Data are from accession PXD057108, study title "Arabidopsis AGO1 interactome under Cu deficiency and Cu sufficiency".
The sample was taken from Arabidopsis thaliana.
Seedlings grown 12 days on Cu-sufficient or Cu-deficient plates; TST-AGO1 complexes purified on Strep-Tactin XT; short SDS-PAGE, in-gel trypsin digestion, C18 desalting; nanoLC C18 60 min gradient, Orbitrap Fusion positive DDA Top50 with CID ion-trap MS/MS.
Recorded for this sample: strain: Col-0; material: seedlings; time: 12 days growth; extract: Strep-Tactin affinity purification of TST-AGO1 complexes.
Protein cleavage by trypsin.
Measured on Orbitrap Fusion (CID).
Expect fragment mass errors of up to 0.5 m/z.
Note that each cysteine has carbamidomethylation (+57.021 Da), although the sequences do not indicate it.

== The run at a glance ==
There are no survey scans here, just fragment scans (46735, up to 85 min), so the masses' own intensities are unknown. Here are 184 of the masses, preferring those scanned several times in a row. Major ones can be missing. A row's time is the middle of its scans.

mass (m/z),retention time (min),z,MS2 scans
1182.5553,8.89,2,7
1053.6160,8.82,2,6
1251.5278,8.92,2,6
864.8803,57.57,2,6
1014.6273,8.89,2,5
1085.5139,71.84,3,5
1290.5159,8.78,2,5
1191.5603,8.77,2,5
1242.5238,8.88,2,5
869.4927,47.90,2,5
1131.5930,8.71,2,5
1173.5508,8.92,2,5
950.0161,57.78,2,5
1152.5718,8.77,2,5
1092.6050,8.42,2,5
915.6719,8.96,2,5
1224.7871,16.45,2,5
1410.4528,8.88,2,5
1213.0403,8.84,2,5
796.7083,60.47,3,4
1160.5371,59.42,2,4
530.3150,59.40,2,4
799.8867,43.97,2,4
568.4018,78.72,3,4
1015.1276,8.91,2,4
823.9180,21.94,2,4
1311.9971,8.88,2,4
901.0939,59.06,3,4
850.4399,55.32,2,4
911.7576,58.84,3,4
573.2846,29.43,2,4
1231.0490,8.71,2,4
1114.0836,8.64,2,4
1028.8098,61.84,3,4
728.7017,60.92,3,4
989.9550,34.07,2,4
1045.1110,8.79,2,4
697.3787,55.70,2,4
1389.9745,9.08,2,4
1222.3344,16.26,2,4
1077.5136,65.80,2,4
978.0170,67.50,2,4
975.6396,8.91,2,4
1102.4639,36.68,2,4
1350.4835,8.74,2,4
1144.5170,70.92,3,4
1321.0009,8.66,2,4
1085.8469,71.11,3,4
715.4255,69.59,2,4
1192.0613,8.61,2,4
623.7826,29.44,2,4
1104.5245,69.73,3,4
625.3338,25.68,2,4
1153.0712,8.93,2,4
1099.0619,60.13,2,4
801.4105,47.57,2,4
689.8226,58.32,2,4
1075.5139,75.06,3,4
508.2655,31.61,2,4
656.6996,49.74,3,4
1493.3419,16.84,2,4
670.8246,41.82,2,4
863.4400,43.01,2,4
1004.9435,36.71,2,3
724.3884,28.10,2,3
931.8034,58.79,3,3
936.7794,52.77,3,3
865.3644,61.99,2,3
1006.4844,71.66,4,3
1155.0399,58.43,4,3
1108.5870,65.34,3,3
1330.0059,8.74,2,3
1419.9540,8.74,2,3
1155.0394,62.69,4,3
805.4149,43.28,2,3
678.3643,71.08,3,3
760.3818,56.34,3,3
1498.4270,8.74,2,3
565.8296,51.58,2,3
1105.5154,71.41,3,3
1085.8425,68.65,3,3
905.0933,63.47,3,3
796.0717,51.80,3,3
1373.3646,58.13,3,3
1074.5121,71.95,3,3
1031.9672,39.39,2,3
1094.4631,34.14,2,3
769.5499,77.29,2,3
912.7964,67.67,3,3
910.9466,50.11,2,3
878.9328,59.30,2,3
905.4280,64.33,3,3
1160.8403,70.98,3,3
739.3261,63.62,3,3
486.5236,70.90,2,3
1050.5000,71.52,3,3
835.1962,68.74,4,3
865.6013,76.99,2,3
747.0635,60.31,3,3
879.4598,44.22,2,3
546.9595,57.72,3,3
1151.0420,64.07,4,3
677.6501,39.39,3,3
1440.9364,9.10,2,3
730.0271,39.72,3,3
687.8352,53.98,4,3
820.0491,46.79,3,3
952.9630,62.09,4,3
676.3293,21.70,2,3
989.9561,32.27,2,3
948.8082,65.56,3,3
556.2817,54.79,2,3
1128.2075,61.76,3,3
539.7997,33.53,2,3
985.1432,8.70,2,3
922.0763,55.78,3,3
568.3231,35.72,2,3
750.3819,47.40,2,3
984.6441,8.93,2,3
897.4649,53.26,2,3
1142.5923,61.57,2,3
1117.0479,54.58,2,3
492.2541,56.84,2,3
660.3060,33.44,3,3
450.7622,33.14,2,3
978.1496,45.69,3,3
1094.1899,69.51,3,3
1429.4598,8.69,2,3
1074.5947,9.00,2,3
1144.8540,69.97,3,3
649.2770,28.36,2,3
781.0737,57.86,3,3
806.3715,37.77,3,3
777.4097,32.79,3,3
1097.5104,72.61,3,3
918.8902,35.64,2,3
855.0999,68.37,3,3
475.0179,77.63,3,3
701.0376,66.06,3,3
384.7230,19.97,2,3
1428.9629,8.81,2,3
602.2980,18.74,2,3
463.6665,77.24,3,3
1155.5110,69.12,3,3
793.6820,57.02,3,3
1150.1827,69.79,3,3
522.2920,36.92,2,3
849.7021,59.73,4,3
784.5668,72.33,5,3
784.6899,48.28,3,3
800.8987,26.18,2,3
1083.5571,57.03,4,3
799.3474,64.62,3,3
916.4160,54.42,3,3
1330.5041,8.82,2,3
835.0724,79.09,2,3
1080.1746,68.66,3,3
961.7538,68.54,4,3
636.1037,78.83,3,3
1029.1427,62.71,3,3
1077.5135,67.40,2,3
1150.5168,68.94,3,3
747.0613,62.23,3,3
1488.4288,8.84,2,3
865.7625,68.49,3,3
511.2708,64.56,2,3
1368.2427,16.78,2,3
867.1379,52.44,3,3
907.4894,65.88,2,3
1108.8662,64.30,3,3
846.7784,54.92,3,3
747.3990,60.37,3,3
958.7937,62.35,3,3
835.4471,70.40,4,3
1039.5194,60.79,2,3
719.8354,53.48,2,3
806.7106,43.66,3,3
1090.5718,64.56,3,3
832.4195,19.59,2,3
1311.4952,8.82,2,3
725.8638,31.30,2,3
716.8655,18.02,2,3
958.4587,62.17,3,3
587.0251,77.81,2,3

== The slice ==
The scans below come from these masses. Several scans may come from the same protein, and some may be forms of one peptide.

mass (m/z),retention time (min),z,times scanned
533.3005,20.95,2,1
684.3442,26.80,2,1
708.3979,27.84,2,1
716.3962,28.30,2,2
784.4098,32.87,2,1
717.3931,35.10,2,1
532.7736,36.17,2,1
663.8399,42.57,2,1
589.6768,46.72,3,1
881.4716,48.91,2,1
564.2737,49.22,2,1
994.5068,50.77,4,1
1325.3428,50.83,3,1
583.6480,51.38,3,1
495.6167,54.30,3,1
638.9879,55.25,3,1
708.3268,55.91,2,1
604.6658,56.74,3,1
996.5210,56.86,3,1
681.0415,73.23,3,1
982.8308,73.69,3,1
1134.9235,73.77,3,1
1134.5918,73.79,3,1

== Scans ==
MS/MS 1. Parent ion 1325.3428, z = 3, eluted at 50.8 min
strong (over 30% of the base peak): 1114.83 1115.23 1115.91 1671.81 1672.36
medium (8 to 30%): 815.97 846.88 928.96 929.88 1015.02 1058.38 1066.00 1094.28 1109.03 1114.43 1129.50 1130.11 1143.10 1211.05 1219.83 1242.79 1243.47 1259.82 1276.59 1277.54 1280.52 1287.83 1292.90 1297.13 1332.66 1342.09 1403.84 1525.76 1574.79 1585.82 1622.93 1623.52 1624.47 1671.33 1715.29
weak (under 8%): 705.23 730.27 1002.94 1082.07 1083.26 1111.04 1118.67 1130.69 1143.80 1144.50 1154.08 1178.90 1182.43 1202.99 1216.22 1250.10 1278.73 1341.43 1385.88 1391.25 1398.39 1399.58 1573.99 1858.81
Likeliest peptide: LTDESSPPPQQIQPVVAASATPEGVHTNGSATSSSLAITK
Probability: 90%
Alternative assignments: none close
Source protein: Is a member of the PF|00364 Biotin-requiring enzymes family (BLP1, Q8VZ68)
Ion assignments: y16 = 1573.99 | y17++ = 815.97 | y19++ = 928.96 | y21++ = 1015.02 | y22++ = 1058.38 | y23++ = 1094.28 | y24++ = 1129.50 | y28++ = 1341.43 | y32++ = 1574.79 | y33++ = 1622.93 | y34++ = 1671.33 | y34+++ = 1114.83 | y35+++ = 1143.80 | y39+++ = 1287.83 | b7 = 730.27 | b18 = 1858.81 | b12-NH3 = 1276.59 | b35++ or y35++ = 1715.29 | b12-NH3 isotope = 1277.54

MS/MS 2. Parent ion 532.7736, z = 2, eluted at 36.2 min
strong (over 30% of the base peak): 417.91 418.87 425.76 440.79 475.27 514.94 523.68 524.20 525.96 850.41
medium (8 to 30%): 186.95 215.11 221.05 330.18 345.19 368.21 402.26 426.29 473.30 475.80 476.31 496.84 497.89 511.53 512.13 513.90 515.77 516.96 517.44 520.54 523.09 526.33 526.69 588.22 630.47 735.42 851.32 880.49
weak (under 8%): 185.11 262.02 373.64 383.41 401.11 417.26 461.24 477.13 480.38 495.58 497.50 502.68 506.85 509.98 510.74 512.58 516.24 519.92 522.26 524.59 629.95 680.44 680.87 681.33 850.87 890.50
Likeliest peptide: DVDFDKVAR
Probability: 99%
Alternative assignments: none close
Source protein: ATP-dependent zinc metalloprotease FTSH 1, chloroplastic (FTSH1, Q39102)
Ion assignments: y3 = 345.19 | y4 = 473.30 | y5 = 588.22 | y6 = 735.42 | y6++ = 368.21 | y7 = 850.41 | y7++ = 425.76 | y8++ = 475.27 | b2 = 215.11 | b3 = 330.18 | b8 = 890.50 | a2 = 186.95 | prec-H2O++ = 524.20

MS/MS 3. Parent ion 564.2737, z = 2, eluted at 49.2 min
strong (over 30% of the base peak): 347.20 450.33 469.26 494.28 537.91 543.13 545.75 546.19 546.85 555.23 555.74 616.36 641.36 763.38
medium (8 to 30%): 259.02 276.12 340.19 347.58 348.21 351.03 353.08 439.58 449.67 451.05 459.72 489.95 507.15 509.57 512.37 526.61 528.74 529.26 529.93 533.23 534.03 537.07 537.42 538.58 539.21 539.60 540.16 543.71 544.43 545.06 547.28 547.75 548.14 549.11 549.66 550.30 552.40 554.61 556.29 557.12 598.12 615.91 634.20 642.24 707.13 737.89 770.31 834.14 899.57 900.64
Likeliest peptide: EVEEFFATR
Probability: 99%
Alternative assignments: none close
Source protein: Aminopeptidase M1 (APM1, Q8VZH2)
Ion assignments: y2 = 276.12 | y3 = 347.20 | y4 = 494.28 | y5 = 641.36 | y6 = 770.31 | y7 = 899.57 | y7++ = 450.33 | b5 = 634.20 | b3-H2O = 340.19 | b6-H2O = 763.38 | prec-H2O++ = 555.23 | y5 isotope = 642.24 | y7 isotope = 900.64

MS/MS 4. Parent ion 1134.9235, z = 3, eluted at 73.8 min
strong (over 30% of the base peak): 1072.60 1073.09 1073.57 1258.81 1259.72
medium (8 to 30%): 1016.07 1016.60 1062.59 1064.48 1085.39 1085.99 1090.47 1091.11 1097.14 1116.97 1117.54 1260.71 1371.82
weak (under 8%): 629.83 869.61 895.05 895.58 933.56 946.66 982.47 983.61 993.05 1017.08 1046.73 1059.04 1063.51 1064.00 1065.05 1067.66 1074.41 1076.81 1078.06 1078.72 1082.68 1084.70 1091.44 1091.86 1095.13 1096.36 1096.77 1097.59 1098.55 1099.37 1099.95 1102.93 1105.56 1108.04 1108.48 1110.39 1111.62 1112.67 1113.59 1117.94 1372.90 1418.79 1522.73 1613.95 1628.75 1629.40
Likeliest peptide: DIVKEGQVLCYIEQLGGQIPVESDVSGEIVK isolated at M+1
Probability: 85%
Alternative assignments: none close
Source protein: Is a member of the PF|00364 Biotin-requiring enzymes family (BLP1, Q8VZ68)
Ion assignments: y9 = 933.56 | y10 = 1062.59 | y12 = 1258.81 | y13 = 1371.82 | y16 = 1613.95 | b8 = 869.61 | b12 = 1418.79 | b15++ = 895.05 | b18++ = 1016.07 | b19++ = 1072.60 | y30-H2O+++ = 1090.47 | y10 isotope = 1063.51 | y12 isotope = 1259.72 | y13 isotope = 1372.90

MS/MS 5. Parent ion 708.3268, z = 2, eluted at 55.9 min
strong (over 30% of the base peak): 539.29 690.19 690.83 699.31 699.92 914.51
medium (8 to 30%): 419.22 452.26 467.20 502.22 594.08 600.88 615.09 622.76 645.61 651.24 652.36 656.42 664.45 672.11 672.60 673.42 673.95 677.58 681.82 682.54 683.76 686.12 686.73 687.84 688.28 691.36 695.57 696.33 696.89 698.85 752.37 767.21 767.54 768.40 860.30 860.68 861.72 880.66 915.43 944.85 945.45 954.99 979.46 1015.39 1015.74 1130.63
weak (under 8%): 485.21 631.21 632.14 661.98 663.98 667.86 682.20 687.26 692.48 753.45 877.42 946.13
Likeliest peptide: NGNDTFDISSFAK
Probability: 99%
Alternative assignments: none close
Source protein: Methylthioribose-1-phosphate isomerase (At2g05830, Q9ZUG4)
Ion assignments: y4 = 452.26 | y5 = 539.29 | y7 = 767.54 | y8 = 914.51 | y9 = 1015.74 | y10 = 1130.63 | b5 = 502.22 | b8 = 877.42 | b5-NH3 = 485.21 | b6-H2O = 631.21 | b6-NH3 = 632.14 | b8-NH3 = 860.30 | prec-H2O++ = 699.31 | y7 isotope = 768.40 | y8 isotope = 915.43

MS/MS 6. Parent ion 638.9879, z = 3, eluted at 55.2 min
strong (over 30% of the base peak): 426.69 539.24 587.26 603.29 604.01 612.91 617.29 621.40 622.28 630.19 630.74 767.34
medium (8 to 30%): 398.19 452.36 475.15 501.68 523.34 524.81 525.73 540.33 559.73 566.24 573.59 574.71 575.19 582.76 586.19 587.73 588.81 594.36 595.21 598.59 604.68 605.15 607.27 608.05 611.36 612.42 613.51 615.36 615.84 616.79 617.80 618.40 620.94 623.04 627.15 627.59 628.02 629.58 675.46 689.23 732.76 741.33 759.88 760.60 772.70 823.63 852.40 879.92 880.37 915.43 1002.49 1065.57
Likeliest peptide: GVITKN[+0.9840]GNDTFDISSFAK
Probability: 50%
Alternative assignments: GVITKNGN[+0.9840]DTFDISSFAK 20%
The site of the modification is ambiguous.
Source protein: Methylthioribose-1-phosphate isomerase (At2g05830, Q9ZUG4), if the peptide is right
Ion assignments (first sequence): y4 = 452.36 | y5 = 539.24 | y7 = 767.34 | y15++ = 823.63 | y16++ = 879.92 | y16+++ = 587.26 | b11++ = 574.71 | y5 isotope = 540.33

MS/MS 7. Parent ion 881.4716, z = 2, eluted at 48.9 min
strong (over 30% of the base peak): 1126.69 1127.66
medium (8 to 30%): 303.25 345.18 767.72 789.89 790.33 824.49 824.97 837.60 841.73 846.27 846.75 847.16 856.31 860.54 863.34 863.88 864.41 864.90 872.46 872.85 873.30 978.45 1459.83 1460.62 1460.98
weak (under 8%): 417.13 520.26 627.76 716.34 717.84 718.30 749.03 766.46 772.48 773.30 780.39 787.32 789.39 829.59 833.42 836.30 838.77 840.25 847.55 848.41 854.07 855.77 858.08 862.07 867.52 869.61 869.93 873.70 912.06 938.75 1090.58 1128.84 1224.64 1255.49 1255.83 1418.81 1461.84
Likeliest peptide: AICYKPGSLQLLDQR
Probability: 99%
Alternative assignments: none close
Source protein: Methylthioribose-1-phosphate isomerase (At2g05830, Q9ZUG4)
Ion assignments: y2 = 303.25 | y10 = 1126.69 | y13++ = 789.39 | y14++ = 846.27 | b3 = 345.18 | b7 = 790.33 | b13 = 1459.83 | y7-H2O = 867.52 | b6-NH3 = 716.34 | b8-NH3 = 860.54 | a10 = 1090.58 | prec-H2O++ = 872.85

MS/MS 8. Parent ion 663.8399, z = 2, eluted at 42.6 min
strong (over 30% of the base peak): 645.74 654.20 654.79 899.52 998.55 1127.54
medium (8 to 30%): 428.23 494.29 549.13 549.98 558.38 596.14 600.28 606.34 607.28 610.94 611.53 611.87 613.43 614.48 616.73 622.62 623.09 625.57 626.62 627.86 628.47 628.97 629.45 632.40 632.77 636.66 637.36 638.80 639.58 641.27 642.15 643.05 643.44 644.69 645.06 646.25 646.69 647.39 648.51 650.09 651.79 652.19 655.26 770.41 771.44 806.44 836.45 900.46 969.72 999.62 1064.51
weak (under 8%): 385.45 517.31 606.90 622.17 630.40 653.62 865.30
Compared with scan 3, the neutral mass is about 199.13 Da heavier. Shared peaks include that scan's y4, y5, y6 and y7.
Likeliest peptide: AKEVEEFFATR
Probability: 99%
Alternative assignments: none close
Source protein: Aminopeptidase M1 (APM1, Q8VZH2)
Ion assignments: y4 = 494.29 | y5 = 641.27 | y6 = 770.41 | y7 = 899.52 | y8 = 998.55 | y9 = 1127.54 | y10++ = 628.47 | b4 = 428.23 | b9-H2O++ = 517.31 | prec-H2O++ = 654.79 | y5 isotope = 642.15 | y7 isotope = 900.46 | y8 isotope = 999.62

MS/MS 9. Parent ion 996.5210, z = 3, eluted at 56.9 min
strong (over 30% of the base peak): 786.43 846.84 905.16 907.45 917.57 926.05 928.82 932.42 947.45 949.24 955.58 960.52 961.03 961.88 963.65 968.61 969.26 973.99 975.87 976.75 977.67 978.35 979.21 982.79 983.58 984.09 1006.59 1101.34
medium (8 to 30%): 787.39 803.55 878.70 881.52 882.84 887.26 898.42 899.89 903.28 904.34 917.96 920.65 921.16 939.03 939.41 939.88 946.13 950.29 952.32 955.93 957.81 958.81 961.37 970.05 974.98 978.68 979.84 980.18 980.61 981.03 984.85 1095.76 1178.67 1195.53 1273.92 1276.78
Likeliest peptide: NPDKLSVLTHCNTGSLATAGYGTALGVIR isolated at M+1
Probability: 60%
Alternative assignments: none close
Source protein: Methylthioribose-1-phosphate isomerase (At2g05830, Q9ZUG4), if the peptide is right
Ion assignments: y8 = 786.43 | y10 = 1006.59 | y12 = 1178.67 | y27+++ = 926.05 | b9 = 968.61 | b17++ = 905.16 | b18++ = 955.58 | b21++ = 1101.34

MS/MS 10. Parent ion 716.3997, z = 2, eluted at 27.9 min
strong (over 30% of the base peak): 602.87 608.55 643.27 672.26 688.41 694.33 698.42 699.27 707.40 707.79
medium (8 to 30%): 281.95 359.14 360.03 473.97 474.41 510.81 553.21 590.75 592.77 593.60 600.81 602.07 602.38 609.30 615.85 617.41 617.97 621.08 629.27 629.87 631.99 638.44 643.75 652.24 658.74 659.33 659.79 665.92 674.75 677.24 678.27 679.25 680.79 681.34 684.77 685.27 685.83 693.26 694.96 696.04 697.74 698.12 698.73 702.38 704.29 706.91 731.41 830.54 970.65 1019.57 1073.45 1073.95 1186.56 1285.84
Likeliest peptide: TPTICKEKDIVK
Probability: 99%
Alternative assignments: none close
Source protein: Is a member of the PF|00364 Biotin-requiring enzymes family (BLP1, Q8VZ68)
Ion assignments: y3 = 359.14 | y4 = 474.41 | y5 = 602.38 | y6 = 731.41 | y8 = 1019.57 | y10++ = 617.41 | y11++ = 665.92 | b7 = 830.54 | b9 = 1073.45 | b10 = 1186.56 | b11 = 1285.84 | b11++ = 643.27 | y10-H2O++ = 608.55 | prec-H2O++ = 707.40

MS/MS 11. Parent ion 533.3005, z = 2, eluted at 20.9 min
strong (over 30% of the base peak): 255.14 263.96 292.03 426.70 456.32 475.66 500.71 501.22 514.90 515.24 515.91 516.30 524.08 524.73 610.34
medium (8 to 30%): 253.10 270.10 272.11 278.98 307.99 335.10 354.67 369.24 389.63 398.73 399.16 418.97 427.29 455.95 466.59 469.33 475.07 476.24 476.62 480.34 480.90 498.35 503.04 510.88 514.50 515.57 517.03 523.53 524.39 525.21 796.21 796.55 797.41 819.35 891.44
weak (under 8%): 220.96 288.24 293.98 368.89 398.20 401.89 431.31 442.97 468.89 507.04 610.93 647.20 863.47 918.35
Likeliest peptide: LRADNHAIR
Probability: 98%
Alternative assignments: none close
Source protein: Epimerase family protein SDR39U1 homolog, chloroplastic (GC1, Q9SJU9)
Ion assignments: y2 = 288.24 | y5 = 610.34 | y7 = 796.55 | y7++ = 398.73 | b2 = 270.10 | b4 = 456.32 | b8 = 891.44 | b2-NH3 = 253.10 | a8 = 863.47 | prec-H2O++ = 524.73

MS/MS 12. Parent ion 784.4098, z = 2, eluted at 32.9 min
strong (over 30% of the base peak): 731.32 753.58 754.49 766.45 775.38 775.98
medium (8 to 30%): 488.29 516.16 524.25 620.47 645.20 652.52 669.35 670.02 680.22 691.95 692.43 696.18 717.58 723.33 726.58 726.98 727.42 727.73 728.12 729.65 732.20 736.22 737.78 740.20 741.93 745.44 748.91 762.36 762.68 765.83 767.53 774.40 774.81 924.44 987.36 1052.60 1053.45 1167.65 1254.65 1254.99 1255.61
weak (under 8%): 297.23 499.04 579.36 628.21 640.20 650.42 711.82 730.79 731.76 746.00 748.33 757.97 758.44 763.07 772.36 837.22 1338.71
Likeliest peptide: ANKSDKSGYESLLR
Probability: 99%
Alternative assignments: none close
Source protein: Aminopeptidase M1 (APM1, Q8VZH2)
Ion assignments: y4 = 488.29 | y8 = 924.44 | y9 = 1052.60 | y10 = 1167.65 | y11 = 1254.65 | y12++ = 691.95 | y13++ = 748.91 | b5 = 516.16 | b7 = 731.32 | y6-H2O = 762.36 | b3-NH3 = 297.23 | prec-H2O++ = 775.38 | y9 isotope = 1053.45

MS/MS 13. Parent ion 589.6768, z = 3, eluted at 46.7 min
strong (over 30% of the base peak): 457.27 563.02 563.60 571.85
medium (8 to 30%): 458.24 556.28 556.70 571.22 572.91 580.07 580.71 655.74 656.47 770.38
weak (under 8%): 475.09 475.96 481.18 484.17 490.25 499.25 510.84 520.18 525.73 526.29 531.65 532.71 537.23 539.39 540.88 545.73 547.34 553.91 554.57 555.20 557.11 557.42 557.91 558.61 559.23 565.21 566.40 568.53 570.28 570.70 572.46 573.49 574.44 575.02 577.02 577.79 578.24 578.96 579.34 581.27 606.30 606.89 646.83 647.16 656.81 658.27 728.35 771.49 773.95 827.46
Likeliest peptide: VKQTTGIVGLDVVPNAR
Probability: 99%
Alternative assignments: none close
Source protein: Probable NADH dehydrogenase [ubiquinone] 1 alpha subcomplex subunit 5, mitochondrial (At5g52840, Q9FLX7)
Ion assignments: y5 = 556.28 | y7 = 770.38 | b8 = 827.46 | y4 or b4 = 457.27 | b11++ or y16+++ = 556.70 | y13++ or b13++ = 655.74 | y7 isotope = 771.49

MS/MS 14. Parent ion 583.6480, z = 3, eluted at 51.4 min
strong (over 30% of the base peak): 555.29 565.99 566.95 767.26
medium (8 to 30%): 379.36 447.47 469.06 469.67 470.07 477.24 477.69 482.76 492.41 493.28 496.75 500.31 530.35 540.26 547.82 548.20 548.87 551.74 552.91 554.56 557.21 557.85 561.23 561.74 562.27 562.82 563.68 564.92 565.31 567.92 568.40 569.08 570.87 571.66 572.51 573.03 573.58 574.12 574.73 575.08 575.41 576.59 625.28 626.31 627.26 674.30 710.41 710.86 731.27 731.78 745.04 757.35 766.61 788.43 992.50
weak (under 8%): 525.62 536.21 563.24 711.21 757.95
Likeliest peptide: TDLGLKPAPVMASFSSK
Probability: 99%
Alternative assignments: none close
Source protein: Subtilisin-like protease SBT5.3 (AIR3, Q9ZSP5)
Ion assignments: y5 = 555.29 | y6 = 626.31 | y7 = 757.35 | y9++ = 477.24 | y11++ = 561.23 | y12++ = 625.28 | y14++ = 710.41 | y15++ = 767.26 | b5 = 500.31 | b9++ = 447.47 | b10 = 992.50 | b10++ = 496.75 | b11++ = 562.27 | y15-H2O++ = 757.95 | y6 isotope = 627.26

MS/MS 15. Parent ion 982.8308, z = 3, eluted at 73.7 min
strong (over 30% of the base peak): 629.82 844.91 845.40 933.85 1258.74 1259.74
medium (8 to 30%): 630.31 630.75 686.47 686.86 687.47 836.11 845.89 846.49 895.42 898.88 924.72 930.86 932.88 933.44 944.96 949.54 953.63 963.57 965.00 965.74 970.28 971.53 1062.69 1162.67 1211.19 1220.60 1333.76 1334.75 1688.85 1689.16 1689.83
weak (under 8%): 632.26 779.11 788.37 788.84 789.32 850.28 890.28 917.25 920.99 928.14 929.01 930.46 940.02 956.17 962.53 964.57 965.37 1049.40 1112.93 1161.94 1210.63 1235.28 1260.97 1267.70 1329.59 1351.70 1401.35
Likeliest peptide: EGQVLCYIEQLGGQIPVESDVSGEIVK
Probability: 99%
Alternative assignments: none close
Source protein: Is a member of the PF|00364 Biotin-requiring enzymes family (BLP1, Q8VZ68)
Ion assignments: y6 = 632.26 | y9 = 933.44 | y10 = 1062.69 | y12 = 1258.74 | y12++ = 629.82 | y13++ = 686.47 | y15++ = 779.11 | y18++ = 928.14 | y20++ = 1049.40 | y22++ = 1210.63 | b7 = 850.28 | b8 = 963.57 | b10 = 1220.60 | b11 = 1333.76 | b14++ = 788.37 | b15 = 1688.85 | b15++ = 844.91 | b15-H2O++ = 836.11 | b8 isotope = 964.57 | y12 isotope = 1259.74 | b11 isotope = 1334.75

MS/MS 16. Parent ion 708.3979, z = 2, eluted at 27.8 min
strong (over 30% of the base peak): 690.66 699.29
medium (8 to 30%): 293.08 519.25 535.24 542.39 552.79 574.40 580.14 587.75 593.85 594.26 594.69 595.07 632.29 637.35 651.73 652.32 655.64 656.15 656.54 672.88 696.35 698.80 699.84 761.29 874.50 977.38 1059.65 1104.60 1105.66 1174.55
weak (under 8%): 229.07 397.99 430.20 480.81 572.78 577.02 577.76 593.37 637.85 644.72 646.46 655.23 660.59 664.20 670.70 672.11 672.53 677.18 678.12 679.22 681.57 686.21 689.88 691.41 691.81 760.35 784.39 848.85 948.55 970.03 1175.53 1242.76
Likeliest peptide: IKDGKLELEQSR
Probability: 99%
Alternative assignments: none close
Source protein: Aminopeptidase M1 (APM1, Q8VZH2)
Ion assignments: y4 = 519.25 | y5 = 632.29 | y6 = 761.29 | y7 = 874.50 | y9 = 1059.65 | y10 = 1174.55 | y10++ = 587.75 | y11++ = 651.73 | b5 = 542.39 | b6 = 655.64 | b7 = 784.39 | b6-H2O = 637.35 | prec-H2O++ = 699.29 | y10 isotope = 1175.53

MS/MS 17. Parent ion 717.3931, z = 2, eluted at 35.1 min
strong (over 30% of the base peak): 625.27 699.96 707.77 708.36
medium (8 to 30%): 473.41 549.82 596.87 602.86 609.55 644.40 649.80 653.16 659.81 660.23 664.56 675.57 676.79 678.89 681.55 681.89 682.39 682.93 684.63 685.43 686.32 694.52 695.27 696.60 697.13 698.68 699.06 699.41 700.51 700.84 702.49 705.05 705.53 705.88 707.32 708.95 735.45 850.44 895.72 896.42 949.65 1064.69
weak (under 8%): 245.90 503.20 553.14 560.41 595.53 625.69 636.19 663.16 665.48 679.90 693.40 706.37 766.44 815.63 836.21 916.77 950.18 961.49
Against scan 2, the neutral mass is about 369.24 Da heavier. Recurring here: that scan's y4, y6 and y7. Moved by the same mass: that scan's b3 to 699.41 (b7 here).
Likeliest peptide: ALGKDVDFDKVAR
Probability: 99%
Alternative assignments: none close
Source protein: ATP-dependent zinc metalloprotease FTSH 1, chloroplastic (FTSH1, Q39102)
Ion assignments: y4 = 473.41 | y6 = 735.45 | y7 = 850.44 | y8 = 949.65 | y9 = 1064.69 | y10++ = 596.87 | y11++ = 625.27 | y12++ = 681.89 | b7 = 699.41 | b9 = 961.49 | prec-H2O++ = 708.36

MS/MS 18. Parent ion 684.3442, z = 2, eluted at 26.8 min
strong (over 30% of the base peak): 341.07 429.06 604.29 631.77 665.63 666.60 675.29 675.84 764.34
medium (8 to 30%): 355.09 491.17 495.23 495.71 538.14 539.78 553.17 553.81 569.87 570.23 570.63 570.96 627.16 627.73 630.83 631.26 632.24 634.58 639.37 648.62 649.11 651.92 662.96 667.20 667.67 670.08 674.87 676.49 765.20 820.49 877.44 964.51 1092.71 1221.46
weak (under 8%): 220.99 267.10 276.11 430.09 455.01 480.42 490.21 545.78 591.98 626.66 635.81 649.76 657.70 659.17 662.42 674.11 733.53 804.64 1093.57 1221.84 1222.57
Likeliest peptide: VYRETDLSQEK
Probability: 99%
Alternative assignments: none close
Source protein: Aminopeptidase M1 (APM1, Q8VZH2)
Ion assignments: y2 = 276.11 | y4 = 491.17 | y5 = 604.29 | y7 = 820.49 | y9++ = 553.17 | b5 = 649.11 | b6 = 764.34 | b7 = 877.44 | b8 = 964.51 | b9 = 1092.71 | b10 = 1221.46 | b5-H2O = 631.26 | b5-NH3 = 632.24 | prec-H2O++ = 675.29 | b6 isotope = 765.20 | b9 isotope = 1093.57

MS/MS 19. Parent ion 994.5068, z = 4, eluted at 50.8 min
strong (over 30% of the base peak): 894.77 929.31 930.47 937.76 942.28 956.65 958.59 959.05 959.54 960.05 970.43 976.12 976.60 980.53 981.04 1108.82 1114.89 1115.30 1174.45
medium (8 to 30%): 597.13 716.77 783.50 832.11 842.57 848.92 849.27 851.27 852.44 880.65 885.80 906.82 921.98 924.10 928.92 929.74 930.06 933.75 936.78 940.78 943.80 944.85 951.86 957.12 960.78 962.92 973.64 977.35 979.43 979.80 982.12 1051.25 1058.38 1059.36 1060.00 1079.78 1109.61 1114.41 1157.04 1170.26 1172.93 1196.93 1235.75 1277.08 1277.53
Likeliest peptide: LTDESSPPPQQIQPVVAASATPEGVHTNGSATSSSLAITK isolated at M+1
Probability: 50%
Alternative assignments: none close
Source protein: Is a member of the PF|00364 Biotin-requiring enzymes family (BLP1, Q8VZ68), if the peptide is right
Ion assignments: y18++ = 880.65 | y20++ = 979.80 | y27++ = 1277.53 | y34+++ = 1114.89 | b23++ or y36+++ = 1172.93

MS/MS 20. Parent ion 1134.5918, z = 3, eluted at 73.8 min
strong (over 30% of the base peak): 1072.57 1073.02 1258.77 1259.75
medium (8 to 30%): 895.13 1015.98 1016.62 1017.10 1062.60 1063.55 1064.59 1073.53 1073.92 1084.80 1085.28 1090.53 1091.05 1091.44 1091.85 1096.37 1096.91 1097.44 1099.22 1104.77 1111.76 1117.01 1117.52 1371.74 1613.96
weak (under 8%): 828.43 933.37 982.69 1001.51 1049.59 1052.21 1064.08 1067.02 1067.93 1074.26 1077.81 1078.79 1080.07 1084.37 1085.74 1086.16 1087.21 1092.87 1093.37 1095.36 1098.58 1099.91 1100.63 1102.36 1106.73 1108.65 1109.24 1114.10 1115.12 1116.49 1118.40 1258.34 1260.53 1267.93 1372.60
Relative to scan 15, this peptide measures about 455.28 Da heavier. Recurring here: scan 15's y10 and y12. Moved by the same mass, divided by the ion's charge: that scan's b14++ to 1015.98 (b18++ here), b15++ to 1073.02 (b19++ here).
Likeliest peptide: DIVKEGQVLCYIEQLGGQIPVESDVSGEIVK
Probability: 60%
Alternative assignments: none close
Source protein: Is a member of the PF|00364 Biotin-requiring enzymes family (BLP1, Q8VZ68), if the peptide is right
Ion assignments: y10 = 1062.60 | y12 = 1258.77 | y13 = 1371.74 | y16 = 1613.96 | y30+++ = 1096.37 | b9 = 982.69 | b15++ = 895.13 | b18++ = 1015.98 | b19++ = 1073.02 | y8-H2O = 828.43 | y10 isotope = 1063.55 | y12 isotope = 1259.75 | y13 isotope = 1372.60

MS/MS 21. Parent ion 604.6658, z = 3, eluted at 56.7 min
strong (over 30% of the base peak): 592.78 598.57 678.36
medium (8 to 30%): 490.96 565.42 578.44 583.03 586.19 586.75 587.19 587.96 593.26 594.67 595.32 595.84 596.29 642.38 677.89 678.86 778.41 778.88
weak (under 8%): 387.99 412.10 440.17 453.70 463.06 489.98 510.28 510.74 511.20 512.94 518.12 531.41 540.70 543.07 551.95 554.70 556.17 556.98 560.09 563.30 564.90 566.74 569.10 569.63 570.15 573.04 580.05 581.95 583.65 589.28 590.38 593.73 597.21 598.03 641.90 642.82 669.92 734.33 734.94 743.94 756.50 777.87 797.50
Likeliest peptide: QQSLASLLTLCSAYKK isolated at M+1
Probability: 90%
Alternative assignments: none close
Source protein: Aminopeptidase M1 (APM1, Q8VZH2)
Ion assignments: y11++ = 642.38 | y12++ = 677.89 | y14++ = 778.41 | prec-H2O+++ = 598.57

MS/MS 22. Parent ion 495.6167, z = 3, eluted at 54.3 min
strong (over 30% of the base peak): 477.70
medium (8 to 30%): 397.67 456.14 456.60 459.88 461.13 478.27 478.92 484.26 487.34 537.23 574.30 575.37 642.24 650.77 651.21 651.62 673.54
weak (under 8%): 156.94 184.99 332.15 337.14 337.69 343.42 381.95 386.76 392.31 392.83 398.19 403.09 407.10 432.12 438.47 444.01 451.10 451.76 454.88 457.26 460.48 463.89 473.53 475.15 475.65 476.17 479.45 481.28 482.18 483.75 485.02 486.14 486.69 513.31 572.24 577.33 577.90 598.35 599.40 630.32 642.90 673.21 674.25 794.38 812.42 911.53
Likeliest peptide: ALLGEGATVVLEGQK
Probability: 99%
Alternative assignments: none close
Source protein: Epimerase family protein SDR39U1 homolog, chloroplastic (GC1, Q9SJU9)
Ion assignments: y3 = 332.15 | y5 = 574.30 | y6 = 673.54 | y7++ = 386.76 | y13++ = 650.77 | b5 = 484.26 | b9 = 812.42 | b10 = 911.53 | b10++ = 456.60 | b12++ = 577.33 | b9-H2O = 794.38 | b9-H2O++ = 397.67

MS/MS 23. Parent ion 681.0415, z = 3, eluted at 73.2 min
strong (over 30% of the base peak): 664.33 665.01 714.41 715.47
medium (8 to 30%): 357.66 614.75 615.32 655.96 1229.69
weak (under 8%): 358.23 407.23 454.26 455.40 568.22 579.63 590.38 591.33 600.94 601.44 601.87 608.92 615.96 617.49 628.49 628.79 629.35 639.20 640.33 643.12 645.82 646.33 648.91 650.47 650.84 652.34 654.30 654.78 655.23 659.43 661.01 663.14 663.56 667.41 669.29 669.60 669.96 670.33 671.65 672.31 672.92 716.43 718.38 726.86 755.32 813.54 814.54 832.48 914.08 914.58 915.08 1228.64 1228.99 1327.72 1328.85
Likeliest peptide: TLDLFKEYFAVPYPLPK
Probability: 99%
Alternative assignments: none close
Source protein: Aminopeptidase M1 (APM1, Q8VZH2)
Ion assignments: y4 = 454.26 | y5 = 617.49 | y6 = 714.41 | y6++ = 357.66 | y7 = 813.54 | y15++ = 914.08 | b5 = 590.38 | b6 = 718.38 | b10 = 1228.64 | b10++ = 614.75 | b11 = 1327.72 | b11++ = 664.33 | b5 isotope = 591.33 | y6 isotope = 715.47 | y7 isotope = 814.54

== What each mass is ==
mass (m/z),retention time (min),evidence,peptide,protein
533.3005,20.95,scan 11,LRADNHAIR,GC1
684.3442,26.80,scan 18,VYRETDLSQEK,APM1
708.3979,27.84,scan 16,IKDGKLELEQSR,APM1
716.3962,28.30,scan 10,TPTICKEKDIVK,BLP1
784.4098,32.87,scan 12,ANKSDKSGYESLLR,APM1
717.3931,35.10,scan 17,ALGKDVDFDKVAR,FTSH1
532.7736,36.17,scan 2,DVDFDKVAR,FTSH1
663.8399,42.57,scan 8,AKEVEEFFATR,APM1
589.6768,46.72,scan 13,VKQTTGIVGLDVVPNAR,At5g52840
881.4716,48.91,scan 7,AICYKPGSLQLLDQR,At2g05830
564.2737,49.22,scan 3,EVEEFFATR,APM1
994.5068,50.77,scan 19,LTDESSPPPQQIQPVVAASATPEGVHTNGSATSSSLAITK isolated at M+1 (uncertain),"BLP1, if the peptide is right"
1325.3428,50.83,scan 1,LTDESSPPPQQIQPVVAASATPEGVHTNGSATSSSLAITK,BLP1
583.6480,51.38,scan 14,TDLGLKPAPVMASFSSK,AIR3
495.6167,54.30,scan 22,ALLGEGATVVLEGQK,GC1
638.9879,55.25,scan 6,GVITKN[+0.9840]GNDTFDISSFAK (only a guess),"At2g05830, if the peptide is right"
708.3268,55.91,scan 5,NGNDTFDISSFAK,At2g05830
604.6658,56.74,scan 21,QQSLASLLTLCSAYKK isolated at M+1,APM1
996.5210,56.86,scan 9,NPDKLSVLTHCNTGSLATAGYGTALGVIR isolated at M+1 (uncertain),"At2g05830, if the peptide is right"
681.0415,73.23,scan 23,TLDLFKEYFAVPYPLPK,APM1
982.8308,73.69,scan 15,EGQVLCYIEQLGGQIPVESDVSGEIVK,BLP1
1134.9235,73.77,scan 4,DIVKEGQVLCYIEQLGGQIPVESDVSGEIVK isolated at M+1,BLP1
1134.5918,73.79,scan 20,DIVKEGQVLCYIEQLGGQIPVESDVSGEIVK (uncertain),"BLP1, if the peptide is right"

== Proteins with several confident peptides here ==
- Scans 1, 4, 10 and 15: 4 peptides of Is a member of the PF|00364 Biotin-requiring enzymes family (BLP1, Q8VZ68). These scans cover residues 125-164 and 207-245 of its 274 residues. Scans 19 and 20 may belong here too.
- Scans 2 and 17: 2 peptides of ATP-dependent zinc metalloprotease FTSH 1, chloroplastic (FTSH1, Q39102). These scans cover residues 449-461 of its 716 residues.
- Scans 3, 8, 12, 16, 18, 21 and 23: 7 peptides of Aminopeptidase M1 (APM1, Q8VZH2). These scans cover residues 243-259, 464-475, 588-603, 717-741 and 827-837 of its 879 residues.
- Scans 5 and 7: 2 peptides of Methylthioribose-1-phosphate isomerase (At2g05830, Q9ZUG4). These scans cover residues 11-25 and 354-366 of its 374 residues. Scans 6 and 9 may belong here too.
- Scans 11 and 22: 2 peptides of Epimerase family protein SDR39U1 homolog, chloroplastic (GC1, Q9SJU9). These scans cover residues 65-73 and 306-320 of its 347 residues.